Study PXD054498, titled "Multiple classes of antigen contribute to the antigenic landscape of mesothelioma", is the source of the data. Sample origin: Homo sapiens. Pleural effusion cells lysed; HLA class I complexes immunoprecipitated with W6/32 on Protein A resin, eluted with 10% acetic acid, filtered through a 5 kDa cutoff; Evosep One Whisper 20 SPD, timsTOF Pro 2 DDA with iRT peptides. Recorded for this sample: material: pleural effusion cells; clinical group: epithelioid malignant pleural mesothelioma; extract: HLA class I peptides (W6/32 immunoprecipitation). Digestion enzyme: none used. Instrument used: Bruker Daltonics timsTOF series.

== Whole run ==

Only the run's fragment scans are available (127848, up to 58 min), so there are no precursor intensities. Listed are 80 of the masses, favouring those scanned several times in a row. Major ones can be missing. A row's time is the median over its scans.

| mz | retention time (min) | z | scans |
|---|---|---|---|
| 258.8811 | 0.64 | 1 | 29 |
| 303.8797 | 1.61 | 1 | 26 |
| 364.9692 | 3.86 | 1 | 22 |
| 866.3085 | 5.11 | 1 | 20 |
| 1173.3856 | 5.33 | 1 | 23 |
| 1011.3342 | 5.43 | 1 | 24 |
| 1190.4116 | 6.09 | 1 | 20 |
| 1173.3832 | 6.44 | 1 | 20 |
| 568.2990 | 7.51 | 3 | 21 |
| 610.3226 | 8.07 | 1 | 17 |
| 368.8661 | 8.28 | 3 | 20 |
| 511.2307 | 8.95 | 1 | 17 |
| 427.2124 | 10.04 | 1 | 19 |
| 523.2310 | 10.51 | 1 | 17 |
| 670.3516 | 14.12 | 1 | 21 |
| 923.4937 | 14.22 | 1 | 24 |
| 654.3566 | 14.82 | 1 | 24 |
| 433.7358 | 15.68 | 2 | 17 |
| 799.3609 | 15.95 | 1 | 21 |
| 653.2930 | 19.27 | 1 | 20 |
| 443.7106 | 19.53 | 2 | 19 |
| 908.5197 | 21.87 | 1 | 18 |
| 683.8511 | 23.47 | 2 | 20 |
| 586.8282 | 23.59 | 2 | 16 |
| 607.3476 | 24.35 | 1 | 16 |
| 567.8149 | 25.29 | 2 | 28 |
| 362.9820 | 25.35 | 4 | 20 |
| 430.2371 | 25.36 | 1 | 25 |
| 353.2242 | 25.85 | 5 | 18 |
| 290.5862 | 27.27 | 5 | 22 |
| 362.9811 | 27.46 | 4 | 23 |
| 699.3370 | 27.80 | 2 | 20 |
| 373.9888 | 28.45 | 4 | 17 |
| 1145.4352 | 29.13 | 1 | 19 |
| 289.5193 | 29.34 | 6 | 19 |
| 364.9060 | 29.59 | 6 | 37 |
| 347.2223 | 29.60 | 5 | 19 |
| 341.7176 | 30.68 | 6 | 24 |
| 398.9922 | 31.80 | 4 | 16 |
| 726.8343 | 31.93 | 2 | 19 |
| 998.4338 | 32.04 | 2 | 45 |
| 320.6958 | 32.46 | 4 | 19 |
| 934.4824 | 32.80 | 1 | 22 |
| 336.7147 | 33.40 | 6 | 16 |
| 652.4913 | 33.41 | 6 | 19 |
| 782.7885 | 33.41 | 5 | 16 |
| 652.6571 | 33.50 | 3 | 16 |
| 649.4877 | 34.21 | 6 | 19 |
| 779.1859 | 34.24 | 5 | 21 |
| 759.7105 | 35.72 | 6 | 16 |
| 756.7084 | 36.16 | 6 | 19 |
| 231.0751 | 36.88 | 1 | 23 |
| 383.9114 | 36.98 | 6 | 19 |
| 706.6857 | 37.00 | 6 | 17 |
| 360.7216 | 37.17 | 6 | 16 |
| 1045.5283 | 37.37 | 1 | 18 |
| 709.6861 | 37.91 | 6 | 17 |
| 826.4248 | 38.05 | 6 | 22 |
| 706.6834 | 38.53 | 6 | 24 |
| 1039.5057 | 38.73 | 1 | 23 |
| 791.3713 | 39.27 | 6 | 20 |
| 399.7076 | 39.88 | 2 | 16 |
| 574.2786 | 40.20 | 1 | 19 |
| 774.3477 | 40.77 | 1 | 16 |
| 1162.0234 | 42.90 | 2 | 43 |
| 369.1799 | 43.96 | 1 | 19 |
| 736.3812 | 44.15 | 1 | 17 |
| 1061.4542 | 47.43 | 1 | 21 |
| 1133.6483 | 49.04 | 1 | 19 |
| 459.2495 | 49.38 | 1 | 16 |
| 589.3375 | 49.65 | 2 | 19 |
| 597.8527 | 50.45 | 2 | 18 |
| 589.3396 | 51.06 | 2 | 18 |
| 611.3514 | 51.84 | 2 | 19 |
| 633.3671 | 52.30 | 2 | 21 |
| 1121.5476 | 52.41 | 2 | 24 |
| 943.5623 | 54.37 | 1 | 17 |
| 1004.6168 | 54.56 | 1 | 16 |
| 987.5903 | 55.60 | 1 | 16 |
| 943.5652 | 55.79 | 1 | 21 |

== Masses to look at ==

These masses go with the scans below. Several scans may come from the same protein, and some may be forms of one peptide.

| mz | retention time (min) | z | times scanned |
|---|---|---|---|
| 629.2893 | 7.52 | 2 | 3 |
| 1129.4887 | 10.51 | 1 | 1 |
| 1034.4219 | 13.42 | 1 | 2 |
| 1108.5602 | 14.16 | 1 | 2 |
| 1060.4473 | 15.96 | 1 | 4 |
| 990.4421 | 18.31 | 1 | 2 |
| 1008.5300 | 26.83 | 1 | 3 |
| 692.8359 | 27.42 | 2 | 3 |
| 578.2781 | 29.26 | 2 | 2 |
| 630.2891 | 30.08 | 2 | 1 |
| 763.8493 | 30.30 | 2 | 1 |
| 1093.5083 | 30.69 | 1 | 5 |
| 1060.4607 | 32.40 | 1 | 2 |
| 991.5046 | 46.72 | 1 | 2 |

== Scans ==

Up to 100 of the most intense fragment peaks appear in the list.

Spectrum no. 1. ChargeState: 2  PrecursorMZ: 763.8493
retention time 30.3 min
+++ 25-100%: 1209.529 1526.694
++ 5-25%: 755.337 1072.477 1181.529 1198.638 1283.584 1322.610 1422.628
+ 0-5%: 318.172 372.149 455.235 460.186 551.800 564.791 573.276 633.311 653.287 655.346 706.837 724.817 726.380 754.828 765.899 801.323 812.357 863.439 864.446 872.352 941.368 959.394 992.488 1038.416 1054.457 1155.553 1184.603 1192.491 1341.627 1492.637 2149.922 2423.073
Top candidate: NEQYEHASIHLW [99%]
Source protein: Caprin-1 (CAPRIN1, Q14444)
Ion assignments:
318.172  y2
372.149  b3
455.235  y3
633.311  y10-H2O 2+
653.287  b11-NH3 2+
655.346  y5
706.837  y11 2+
726.380  y6
754.828  precursor-H2O 2+
755.337  precursor-NH3 2+
801.323  b6
863.439  y7
872.352  b7
941.368  b8-H2O
959.394  b8
992.488  y8
1054.457  b9-H2O
1072.477  b9
1155.553  y9
1181.529  a10
1192.491  b10-NH3
1209.529  b10
1283.584  y10
1322.610  b11
1526.694  precursor

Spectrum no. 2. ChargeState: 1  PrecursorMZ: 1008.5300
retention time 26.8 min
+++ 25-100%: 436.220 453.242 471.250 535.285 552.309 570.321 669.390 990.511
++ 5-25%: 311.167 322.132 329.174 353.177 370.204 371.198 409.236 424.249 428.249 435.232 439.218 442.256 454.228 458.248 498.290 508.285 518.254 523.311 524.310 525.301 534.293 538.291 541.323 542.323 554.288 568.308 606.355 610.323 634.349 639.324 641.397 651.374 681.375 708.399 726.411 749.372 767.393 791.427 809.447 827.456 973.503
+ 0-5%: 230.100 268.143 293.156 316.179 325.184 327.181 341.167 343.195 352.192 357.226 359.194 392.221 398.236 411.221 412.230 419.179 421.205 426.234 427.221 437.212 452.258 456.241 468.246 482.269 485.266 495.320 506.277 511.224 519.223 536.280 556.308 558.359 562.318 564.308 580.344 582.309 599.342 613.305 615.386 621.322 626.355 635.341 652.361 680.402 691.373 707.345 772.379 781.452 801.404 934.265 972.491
Top candidate: QLQTVVGTY [99%]
Source protein: Caprin-1 (CAPRIN1, Q14444)
Ion assignments:
325.184  internal LQT-H2O
343.195  internal LQT
370.204  b3
421.205  y4-H2O
428.249  internal QTVV
439.218  y4
453.242  b4-H2O
454.228  b4-NH3
471.250  b4
538.291  y5
542.323  a5
552.309  b5-H2O
570.321  b5
621.322  y6-H2O
639.324  y6
641.397  a6
651.374  b6-H2O
652.361  b6-NH3
669.390  b6
708.399  b7-H2O
726.411  b7
749.372  y7-H2O
767.393  y7
809.447  b8-H2O
827.456  b8
990.511  precursor-H2O

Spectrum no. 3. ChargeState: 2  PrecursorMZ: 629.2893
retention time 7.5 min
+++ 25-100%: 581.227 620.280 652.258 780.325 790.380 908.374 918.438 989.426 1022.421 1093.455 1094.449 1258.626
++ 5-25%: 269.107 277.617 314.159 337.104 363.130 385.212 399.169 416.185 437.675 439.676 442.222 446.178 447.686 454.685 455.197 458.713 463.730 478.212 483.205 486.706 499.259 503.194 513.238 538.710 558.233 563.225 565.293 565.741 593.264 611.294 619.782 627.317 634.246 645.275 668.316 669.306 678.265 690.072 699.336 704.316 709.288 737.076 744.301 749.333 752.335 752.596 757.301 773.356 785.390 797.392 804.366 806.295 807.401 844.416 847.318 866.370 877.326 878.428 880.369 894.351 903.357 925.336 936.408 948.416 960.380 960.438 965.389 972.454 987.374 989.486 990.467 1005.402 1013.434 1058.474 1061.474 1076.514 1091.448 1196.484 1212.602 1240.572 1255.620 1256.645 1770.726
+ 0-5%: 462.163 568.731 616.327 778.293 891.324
Top candidate: KQQNQYQASY [99%]
Source protein: Caprin-1 (CAPRIN1, Q14444)
Ion assignments:
269.107  y2
314.159  b5 2+
385.212  b3
499.259  b4
620.280  precursor-H2O 2+
627.317  b5
773.356  b6-NH3
790.380  b6
918.438  b7
972.454  b8-NH3
989.486  b8
1058.474  b9-H2O
1076.514  b9

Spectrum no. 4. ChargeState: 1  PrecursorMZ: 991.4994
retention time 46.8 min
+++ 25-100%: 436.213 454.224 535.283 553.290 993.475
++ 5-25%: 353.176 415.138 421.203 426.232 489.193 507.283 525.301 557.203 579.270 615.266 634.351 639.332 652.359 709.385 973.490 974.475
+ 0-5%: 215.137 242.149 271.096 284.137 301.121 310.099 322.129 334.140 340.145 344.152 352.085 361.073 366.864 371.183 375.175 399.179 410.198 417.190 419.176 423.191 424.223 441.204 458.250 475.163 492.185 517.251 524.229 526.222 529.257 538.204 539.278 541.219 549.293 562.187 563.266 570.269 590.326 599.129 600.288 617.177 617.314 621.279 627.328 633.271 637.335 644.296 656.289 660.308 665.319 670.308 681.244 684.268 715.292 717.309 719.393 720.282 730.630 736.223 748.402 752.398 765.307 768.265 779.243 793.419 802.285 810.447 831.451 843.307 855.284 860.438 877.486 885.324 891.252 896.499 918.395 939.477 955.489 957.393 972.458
Relative to scan 2, the neutral mass is about 17.03 Da lighter. Shared peaks include scan 2's y6. Moved by the same mass: that scan's b3 to 353.176, b4 to 454.224, b5 to 553.290, b6 to 652.359, b7 to 709.385.
Top candidate: (pyro)-QLQTVVGTY [99%]
Source protein: Caprin-1 (CAPRIN1, Q14444)
Ion assignments:
242.149  internal LQ
340.145  y3
353.176  b3
421.203  y4-H2O
426.232  a4
436.213  b4-H2O
454.224  b4
525.301  a5
535.283  b5-H2O
553.290  b5
634.351  b6-H2O
639.332  y6
652.359  b6
709.385  b7
793.419  b8-NH3
810.447  b8
973.490  precursor-H2O
974.475  precursor-NH3

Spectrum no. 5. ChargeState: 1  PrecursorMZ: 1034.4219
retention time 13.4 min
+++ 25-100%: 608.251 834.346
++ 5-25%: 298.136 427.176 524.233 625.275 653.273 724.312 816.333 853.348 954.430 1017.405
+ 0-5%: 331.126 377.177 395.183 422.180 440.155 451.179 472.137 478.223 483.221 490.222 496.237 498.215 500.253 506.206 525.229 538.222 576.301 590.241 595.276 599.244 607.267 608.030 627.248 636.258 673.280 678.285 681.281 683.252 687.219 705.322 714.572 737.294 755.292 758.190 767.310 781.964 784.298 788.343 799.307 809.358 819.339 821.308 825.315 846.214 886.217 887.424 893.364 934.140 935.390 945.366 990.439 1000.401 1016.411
Top candidate: AEPEPAEEY [99%]
Source protein: Caprin-1 (CAPRIN1, Q14444)
Ion assignments:
298.136  b3
395.183  internal PEPA
427.176  b4
440.155  y3
496.237  a5
524.233  b5
525.229  b5 iso1
590.241  y5-H2O
595.276  b6
608.251  y5
653.273  internal PEPAEE
724.312  b7
737.294  y6
816.333  y7-H2O
834.346  y7
853.348  b8
945.366  y8-H2O
1016.411  precursor-H2O
1017.405  precursor-NH3

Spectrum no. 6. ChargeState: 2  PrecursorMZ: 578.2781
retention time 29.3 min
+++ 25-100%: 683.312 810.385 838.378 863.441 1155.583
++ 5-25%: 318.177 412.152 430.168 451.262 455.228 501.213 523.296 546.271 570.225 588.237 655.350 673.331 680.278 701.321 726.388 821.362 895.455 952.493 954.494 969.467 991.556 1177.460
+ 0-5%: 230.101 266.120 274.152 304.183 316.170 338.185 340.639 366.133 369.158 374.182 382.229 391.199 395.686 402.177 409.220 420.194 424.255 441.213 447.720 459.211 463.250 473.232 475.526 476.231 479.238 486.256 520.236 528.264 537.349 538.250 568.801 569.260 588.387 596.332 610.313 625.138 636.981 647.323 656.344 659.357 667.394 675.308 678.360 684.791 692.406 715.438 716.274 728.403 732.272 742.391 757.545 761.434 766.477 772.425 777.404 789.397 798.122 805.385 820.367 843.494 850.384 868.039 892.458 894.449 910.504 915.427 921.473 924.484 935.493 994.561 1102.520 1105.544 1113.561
Against scan 1, this peptide measures about 371.14 Da lighter. Recurring here: that scan's y2, y3, y5, y6 and y7. Shifted by that mass: scan 1's b7 to 501.213 (b4 here), b8 to 588.237 (b5 here), b9 to 701.321 (b6 here), b10 to 838.378 (b7 here).
Top candidate: YEHASIHLW [99%]
Source protein: Caprin-1 (CAPRIN1, Q14444)
Ion assignments:
318.177  y2
338.185  internal SIH
402.177  a3
409.220  internal HASI
412.152  b3-H2O
430.168  b3
451.262  internal SIHL
455.228  y3
476.231  b8 2+
501.213  b4
569.260  precursor-H2O 2+
570.225  b5-H2O
588.237  b5
655.350  y5
656.344  y5 iso1
673.331  a6
683.312  b6-H2O
701.321  b6
726.388  y6
810.385  a7
820.367  b7-H2O
838.378  b7
863.441  y7

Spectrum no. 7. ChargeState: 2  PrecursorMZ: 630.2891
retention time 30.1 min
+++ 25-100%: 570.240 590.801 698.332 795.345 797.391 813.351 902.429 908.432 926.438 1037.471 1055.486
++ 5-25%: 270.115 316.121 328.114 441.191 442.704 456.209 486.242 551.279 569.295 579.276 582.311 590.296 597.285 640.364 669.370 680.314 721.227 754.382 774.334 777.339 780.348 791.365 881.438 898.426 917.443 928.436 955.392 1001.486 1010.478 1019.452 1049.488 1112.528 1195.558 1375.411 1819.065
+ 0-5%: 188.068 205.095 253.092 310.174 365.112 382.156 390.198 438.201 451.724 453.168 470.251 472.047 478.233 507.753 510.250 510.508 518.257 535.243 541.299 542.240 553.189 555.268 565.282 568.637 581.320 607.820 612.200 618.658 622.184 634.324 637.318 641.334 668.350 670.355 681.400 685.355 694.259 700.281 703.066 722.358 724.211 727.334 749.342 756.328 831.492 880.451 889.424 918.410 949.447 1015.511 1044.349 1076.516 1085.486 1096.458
Top candidate: EEVKPDDLEW [99%]
Source protein: Selenocysteine insertion sequence-binding protein 2-like (SECISBP2L, Q93073)
Ion assignments:
205.095  y1
316.121  y2-H2O
328.114  internal PDD
441.191  internal PDDL
442.704  y7-H2O 2+
451.724  y7 2+
456.209  internal KPDD
486.242  b4
565.282  b5-H2O
570.240  internal PDDLE
680.314  b6-H2O
698.332  b6
756.328  y6-H2O
774.334  y6
795.345  b7-H2O
813.351  b7
902.429  y7
908.432  b8-H2O
926.438  b8
1001.486  y8
1037.471  b9-H2O
1055.486  b9
1112.528  y9-H2O

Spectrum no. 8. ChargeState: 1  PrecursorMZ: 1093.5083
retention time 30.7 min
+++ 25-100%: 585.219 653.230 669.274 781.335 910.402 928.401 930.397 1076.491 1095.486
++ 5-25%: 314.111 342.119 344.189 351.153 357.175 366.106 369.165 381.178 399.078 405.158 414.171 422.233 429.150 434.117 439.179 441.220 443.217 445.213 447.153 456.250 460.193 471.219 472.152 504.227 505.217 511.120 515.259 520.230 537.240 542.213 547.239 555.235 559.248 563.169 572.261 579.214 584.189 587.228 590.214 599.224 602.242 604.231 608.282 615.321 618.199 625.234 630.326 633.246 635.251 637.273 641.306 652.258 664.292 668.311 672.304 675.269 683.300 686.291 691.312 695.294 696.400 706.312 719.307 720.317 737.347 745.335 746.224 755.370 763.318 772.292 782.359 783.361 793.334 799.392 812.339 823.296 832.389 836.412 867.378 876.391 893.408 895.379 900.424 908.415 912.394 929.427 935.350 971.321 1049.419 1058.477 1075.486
Top candidate: QEVTNNLEF [98%]
Source protein: Caprin-1 (CAPRIN1, Q14444)
Ion assignments:
357.175  b3
443.217  internal TNNL
471.219  internal NNLE
504.227  y4-H2O
505.217  y4-NH3
555.235  b5-NH3
572.261  b5
668.311  b6-H2O
669.274  b6-NH3
686.291  b6
719.307  y6-H2O
720.317  y6-NH3
737.347  y6
782.359  b7-NH3
799.392  b7
836.412  y7
910.402  b8-H2O
928.401  b8
1075.486  precursor-H2O
1076.491  precursor-NH3

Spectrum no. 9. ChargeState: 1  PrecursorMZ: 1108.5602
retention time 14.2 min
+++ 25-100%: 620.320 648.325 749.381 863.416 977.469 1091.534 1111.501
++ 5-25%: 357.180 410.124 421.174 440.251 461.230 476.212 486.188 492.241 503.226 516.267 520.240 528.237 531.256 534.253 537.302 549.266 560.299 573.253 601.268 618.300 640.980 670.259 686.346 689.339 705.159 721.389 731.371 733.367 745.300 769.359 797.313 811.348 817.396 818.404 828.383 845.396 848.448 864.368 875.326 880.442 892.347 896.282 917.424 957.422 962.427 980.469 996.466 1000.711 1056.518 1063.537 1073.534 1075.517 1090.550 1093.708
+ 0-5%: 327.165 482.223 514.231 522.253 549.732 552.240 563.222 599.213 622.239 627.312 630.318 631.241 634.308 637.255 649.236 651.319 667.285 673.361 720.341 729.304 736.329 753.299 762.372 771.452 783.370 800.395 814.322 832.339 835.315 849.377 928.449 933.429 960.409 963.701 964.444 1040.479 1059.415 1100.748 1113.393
Top candidate: KYQEVTNNL [99%]
Source protein: Caprin-1 (CAPRIN1, Q14444)
Ion assignments:
421.174  internal YQE
461.230  y4
520.240  internal YQEV
531.256  b4-H2O
549.266  b4
560.299  y5
630.318  b5-H2O
648.325  b5
689.339  y6
721.389  a6
731.371  b6-H2O
749.381  b6
817.396  y7
845.396  b7-H2O
863.416  b7
960.409  b8-NH3
962.427  y8-H2O
977.469  b8
980.469  y8
1090.550  precursor-H2O
1091.534  precursor-NH3

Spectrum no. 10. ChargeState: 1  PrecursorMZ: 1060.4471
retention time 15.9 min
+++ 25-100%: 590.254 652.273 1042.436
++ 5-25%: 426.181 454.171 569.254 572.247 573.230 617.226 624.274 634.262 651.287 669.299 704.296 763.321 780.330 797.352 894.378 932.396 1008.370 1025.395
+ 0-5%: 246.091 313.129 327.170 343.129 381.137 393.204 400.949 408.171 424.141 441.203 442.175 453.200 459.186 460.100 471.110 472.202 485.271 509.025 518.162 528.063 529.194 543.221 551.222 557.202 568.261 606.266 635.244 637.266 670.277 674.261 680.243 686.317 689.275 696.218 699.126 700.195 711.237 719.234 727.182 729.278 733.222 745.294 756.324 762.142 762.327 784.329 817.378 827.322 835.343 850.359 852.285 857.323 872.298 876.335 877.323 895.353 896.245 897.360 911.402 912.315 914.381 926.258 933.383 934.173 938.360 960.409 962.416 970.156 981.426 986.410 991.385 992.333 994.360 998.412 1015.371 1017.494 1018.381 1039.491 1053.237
Top candidate: QPMNPTQNM [99%]
Source protein: Caprin-1 (CAPRIN1, Q14444)
Ion assignments:
246.091  y2-H2O
327.170  internal PTQ
441.203  internal NPTQ
453.200  b4-H2O
454.171  b4-NH3
551.222  b5-NH3
568.261  b5
572.247  y5-H2O
573.230  y5-NH3
590.254  y5
651.287  b6-H2O
652.273  b6-NH3
669.299  b6
704.296  y6
780.330  b7-NH3
797.352  b7
835.343  y7
894.378  b8-NH3
911.402  b8
914.381  y8-H2O
932.396  y8
1042.436  precursor-H2O

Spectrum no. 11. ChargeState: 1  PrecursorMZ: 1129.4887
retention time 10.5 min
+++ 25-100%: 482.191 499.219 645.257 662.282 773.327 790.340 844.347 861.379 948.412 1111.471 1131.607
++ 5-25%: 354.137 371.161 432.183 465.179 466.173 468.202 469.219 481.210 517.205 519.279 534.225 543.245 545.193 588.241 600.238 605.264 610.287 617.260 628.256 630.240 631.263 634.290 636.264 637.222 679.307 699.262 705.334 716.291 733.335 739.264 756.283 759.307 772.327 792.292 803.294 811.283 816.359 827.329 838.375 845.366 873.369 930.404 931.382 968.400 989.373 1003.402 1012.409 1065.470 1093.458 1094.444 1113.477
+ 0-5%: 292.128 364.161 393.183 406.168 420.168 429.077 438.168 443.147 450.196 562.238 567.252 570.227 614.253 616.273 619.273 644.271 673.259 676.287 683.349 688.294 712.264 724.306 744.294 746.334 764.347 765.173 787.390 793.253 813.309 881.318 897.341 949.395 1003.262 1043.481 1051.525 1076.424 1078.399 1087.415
Compared with scan 3, this peptide measures about 128.08 Da lighter. Moved by the same mass: that scan's b6 to 662.282 (b5 here), b7 to 790.340 (b6 here), b9 to 948.412 (b8 here).
Top candidate: QQNQYQASY [99%]
Source protein: Caprin-1 (CAPRIN1, Q14444)
Ion assignments:
292.128  internal QY
371.161  b3
406.168  internal NQY
450.196  y4-H2O
468.202  y4
481.210  b4-H2O
482.191  b4-NH3
499.219  b4
534.225  internal QNQY
631.263  y5
634.290  a5
644.271  b5-H2O
645.257  b5-NH3
662.282  b5
759.307  y6
772.327  b6-H2O
773.327  b6-NH3
790.340  b6
844.347  b7-NH3
861.379  b7
873.369  y7
930.404  b8-H2O
931.382  b8-NH3
948.412  b8
1111.471  precursor-H2O

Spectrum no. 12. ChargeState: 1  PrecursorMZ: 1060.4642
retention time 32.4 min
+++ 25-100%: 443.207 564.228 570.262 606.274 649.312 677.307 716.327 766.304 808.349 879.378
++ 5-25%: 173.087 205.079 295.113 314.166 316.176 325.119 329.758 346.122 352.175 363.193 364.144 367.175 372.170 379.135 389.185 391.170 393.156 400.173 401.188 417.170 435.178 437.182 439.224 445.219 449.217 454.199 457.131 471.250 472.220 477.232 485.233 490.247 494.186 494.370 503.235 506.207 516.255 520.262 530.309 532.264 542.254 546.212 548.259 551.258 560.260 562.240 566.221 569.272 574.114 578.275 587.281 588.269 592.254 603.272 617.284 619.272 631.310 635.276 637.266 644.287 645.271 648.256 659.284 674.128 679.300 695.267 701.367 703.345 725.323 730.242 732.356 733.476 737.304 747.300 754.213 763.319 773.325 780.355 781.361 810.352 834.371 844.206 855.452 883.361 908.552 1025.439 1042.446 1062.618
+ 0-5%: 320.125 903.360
Top candidate: AEIEYAMAY [99%]
Source protein: Myeloid-derived growth factor (MYDGF, Q969H8)
Ion assignments:
173.087  a2
314.166  b3
364.144  internal EYA
372.170  internal EIE
437.182  y4-H2O
443.207  b4
477.232  internal IEYA
578.275  a5
588.269  b5-H2O
606.274  b5
649.312  a6
659.284  b6-H2O
677.307  b6
747.300  y6
780.355  a7
808.349  b7
879.378  b8
1042.446  precursor-H2O

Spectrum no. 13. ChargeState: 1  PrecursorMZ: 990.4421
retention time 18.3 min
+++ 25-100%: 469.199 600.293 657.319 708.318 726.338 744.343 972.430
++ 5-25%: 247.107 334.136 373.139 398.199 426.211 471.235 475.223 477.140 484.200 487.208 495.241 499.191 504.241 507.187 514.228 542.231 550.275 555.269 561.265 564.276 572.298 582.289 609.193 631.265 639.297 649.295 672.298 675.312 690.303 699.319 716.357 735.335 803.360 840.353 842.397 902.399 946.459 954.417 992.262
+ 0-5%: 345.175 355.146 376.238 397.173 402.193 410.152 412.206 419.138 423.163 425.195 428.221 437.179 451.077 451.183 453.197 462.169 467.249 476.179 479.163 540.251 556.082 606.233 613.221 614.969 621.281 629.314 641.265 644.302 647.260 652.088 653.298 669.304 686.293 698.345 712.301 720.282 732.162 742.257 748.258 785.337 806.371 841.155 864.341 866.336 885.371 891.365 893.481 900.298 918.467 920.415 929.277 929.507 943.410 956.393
Top candidate: SPASSGIGSPM [95%]
Source protein: Selenocysteine insertion sequence-binding protein 2-like (SECISBP2L, Q93073)
Ion assignments:
247.107  y2
334.136  y3
345.175  internal SSGI
469.199  b6-H2O
487.208  b6
504.241  y5
561.265  y6
572.298  a7
582.289  b7-H2O
600.293  b7
629.314  a8
639.297  b8-H2O
657.319  b8
716.357  a9
726.338  b9-H2O
735.335  y8
744.343  b9
806.371  y9
972.430  precursor-H2O

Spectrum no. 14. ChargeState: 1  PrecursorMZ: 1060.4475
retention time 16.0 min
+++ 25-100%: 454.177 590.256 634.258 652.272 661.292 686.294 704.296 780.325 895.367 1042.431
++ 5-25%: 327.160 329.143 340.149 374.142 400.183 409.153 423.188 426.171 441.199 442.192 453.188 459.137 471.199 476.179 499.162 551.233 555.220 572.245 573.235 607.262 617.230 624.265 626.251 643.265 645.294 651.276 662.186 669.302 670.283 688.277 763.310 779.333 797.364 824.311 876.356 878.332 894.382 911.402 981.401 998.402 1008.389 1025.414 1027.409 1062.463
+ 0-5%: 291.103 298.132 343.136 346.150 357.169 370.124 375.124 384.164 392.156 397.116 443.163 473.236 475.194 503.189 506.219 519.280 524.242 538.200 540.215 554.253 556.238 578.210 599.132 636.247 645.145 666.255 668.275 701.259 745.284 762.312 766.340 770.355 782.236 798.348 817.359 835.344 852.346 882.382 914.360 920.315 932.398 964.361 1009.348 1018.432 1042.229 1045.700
Same precursor as scan 10 and at about the same time. The peaks in common include scan 10's b6, b7, b8, y5, y6, y7 and y8.
Top candidate: QPMNPTQNM [99%]
Source protein: Caprin-1 (CAPRIN1, Q14444)
Ion assignments:
327.160  internal PTQ
357.169  b3
392.156  y3
453.188  b4-H2O
454.177  b4-NH3
471.199  b4
475.194  y4-H2O
476.179  y4-NH3
551.233  b5-NH3
572.245  y5-H2O
573.235  y5-NH3
590.256  y5
651.276  b6-H2O
652.272  b6-NH3
669.302  b6
686.294  y6-H2O
704.296  y6
779.333  b7-H2O
780.325  b7-NH3
797.364  b7
835.344  y7
894.382  b8-NH3
911.402  b8
914.360  y8-H2O
932.398  y8
1042.431  precursor-H2O

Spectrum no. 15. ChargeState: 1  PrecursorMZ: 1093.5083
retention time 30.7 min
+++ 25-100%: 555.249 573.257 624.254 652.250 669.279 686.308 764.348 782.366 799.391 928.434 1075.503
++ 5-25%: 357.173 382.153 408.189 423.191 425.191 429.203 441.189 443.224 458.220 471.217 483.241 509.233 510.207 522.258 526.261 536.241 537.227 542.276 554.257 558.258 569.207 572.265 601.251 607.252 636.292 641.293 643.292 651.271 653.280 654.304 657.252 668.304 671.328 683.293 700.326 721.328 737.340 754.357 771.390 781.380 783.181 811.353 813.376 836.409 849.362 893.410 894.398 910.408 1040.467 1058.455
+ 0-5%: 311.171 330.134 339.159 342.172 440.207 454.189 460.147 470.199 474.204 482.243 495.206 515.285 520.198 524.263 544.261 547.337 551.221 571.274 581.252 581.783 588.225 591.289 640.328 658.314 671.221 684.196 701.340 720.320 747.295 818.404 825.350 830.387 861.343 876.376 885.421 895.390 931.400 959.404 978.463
Same precursor as scan 8 and at about the same time. Shared peaks include that scan's b3, b5, b7, y6 and y7.
Top candidate: QEVTNNLEF [99%]
Source protein: Caprin-1 (CAPRIN1, Q14444)
Ion assignments:
330.134  internal TNN
342.172  internal NNL
357.173  b3
429.203  internal VTNN
440.207  b4-H2O
441.189  b4-NH3
443.224  internal TNNL
458.220  b4
471.217  internal NNLE
522.258  y4
544.261  a5
554.257  b5-H2O
572.265  b5
636.292  y5
658.314  a6
668.304  b6-H2O
669.279  b6-NH3
686.308  b6
720.320  y6-NH3
737.340  y6
771.390  a7
781.380  b7-H2O
782.366  b7-NH3
799.391  b7
818.404  y7-H2O
836.409  y7
910.408  b8-H2O
928.434  b8
1075.503  precursor-H2O

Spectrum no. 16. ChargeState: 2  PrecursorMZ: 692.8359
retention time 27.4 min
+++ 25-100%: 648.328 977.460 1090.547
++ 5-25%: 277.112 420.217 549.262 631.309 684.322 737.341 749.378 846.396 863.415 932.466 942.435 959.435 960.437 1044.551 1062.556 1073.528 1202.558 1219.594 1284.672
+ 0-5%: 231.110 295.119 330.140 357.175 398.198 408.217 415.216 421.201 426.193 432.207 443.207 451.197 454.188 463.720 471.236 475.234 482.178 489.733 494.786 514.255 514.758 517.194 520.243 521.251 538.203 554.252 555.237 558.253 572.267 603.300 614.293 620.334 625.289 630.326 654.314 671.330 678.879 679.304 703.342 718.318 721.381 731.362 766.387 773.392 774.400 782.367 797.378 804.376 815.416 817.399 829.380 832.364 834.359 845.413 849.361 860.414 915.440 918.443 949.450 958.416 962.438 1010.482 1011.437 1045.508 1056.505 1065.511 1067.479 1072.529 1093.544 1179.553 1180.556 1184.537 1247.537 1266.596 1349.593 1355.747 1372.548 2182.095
Relative to scan 9, the neutral mass is about 276.10 Da heavier. Recurring here: scan 9's b4, b5, b6, b7 and b8. Shifted by that mass: scan 9's y4 to 737.341 (y6 here).
Top candidate: KYQEVTNNLEF [99%]
Source protein: Caprin-1 (CAPRIN1, Q14444)
Ion assignments:
277.112  y2-H2O
295.119  y2
330.140  internal TNN
357.175  internal QEV
408.217  y3
420.217  b3
432.207  b7 2+
520.243  internal YQEV
549.262  b4
620.334  a5
630.326  b5-H2O
631.309  b5-NH3
648.328  b5
684.322  precursor-NH3 2+
721.381  a6
731.362  b6-H2O
737.341  y6
749.378  b6
845.413  b7-H2O
846.396  b7-NH3
863.415  b7
959.435  b8-H2O
960.437  b8-NH3
977.460  b8
1062.556  a9
1072.529  b9-H2O
1073.528  b9-NH3
1090.547  b9
1202.558  b10-NH3
1219.594  b10

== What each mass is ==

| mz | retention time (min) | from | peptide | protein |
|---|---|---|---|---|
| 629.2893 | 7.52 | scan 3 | KQQNQYQASY | CAPRIN1 |
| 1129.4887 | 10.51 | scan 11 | QQNQYQASY | CAPRIN1 |
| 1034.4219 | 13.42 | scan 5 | AEPEPAEEY | CAPRIN1 |
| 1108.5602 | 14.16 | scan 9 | KYQEVTNNL | CAPRIN1 |
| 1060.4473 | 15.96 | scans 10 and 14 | QPMNPTQNM | CAPRIN1 |
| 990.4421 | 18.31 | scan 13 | SPASSGIGSPM | SECISBP2L |
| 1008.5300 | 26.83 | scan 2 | QLQTVVGTY | CAPRIN1 |
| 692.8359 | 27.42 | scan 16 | KYQEVTNNLEF | CAPRIN1 |
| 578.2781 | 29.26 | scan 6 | YEHASIHLW | CAPRIN1 |
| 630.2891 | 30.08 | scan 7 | EEVKPDDLEW | SECISBP2L |
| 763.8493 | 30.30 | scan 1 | NEQYEHASIHLW | CAPRIN1 |
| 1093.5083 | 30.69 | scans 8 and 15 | QEVTNNLEF | CAPRIN1 |
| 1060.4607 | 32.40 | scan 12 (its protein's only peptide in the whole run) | AEIEYAMAY | MYDGF (rests on one peptide) |
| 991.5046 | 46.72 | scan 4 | (pyro)-QLQTVVGTY | CAPRIN1 |

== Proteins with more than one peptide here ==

- Scans 1, 2, 3, 4, 5, 6, 8, 9, 10, 11, 14, 15 and 16: 10 peptides of Caprin-1 (CAPRIN1, Q14444). These scans cover residues 98-108, 204-215, 275-283, 393-401, 536-545 and 565-573 of its 709 residues.
- Scans 7 and 13: 2 peptides of Selenocysteine insertion sequence-binding protein 2-like (SECISBP2L, Q93073). These scans cover residues 651-661 and 944-953 of its 1101 residues.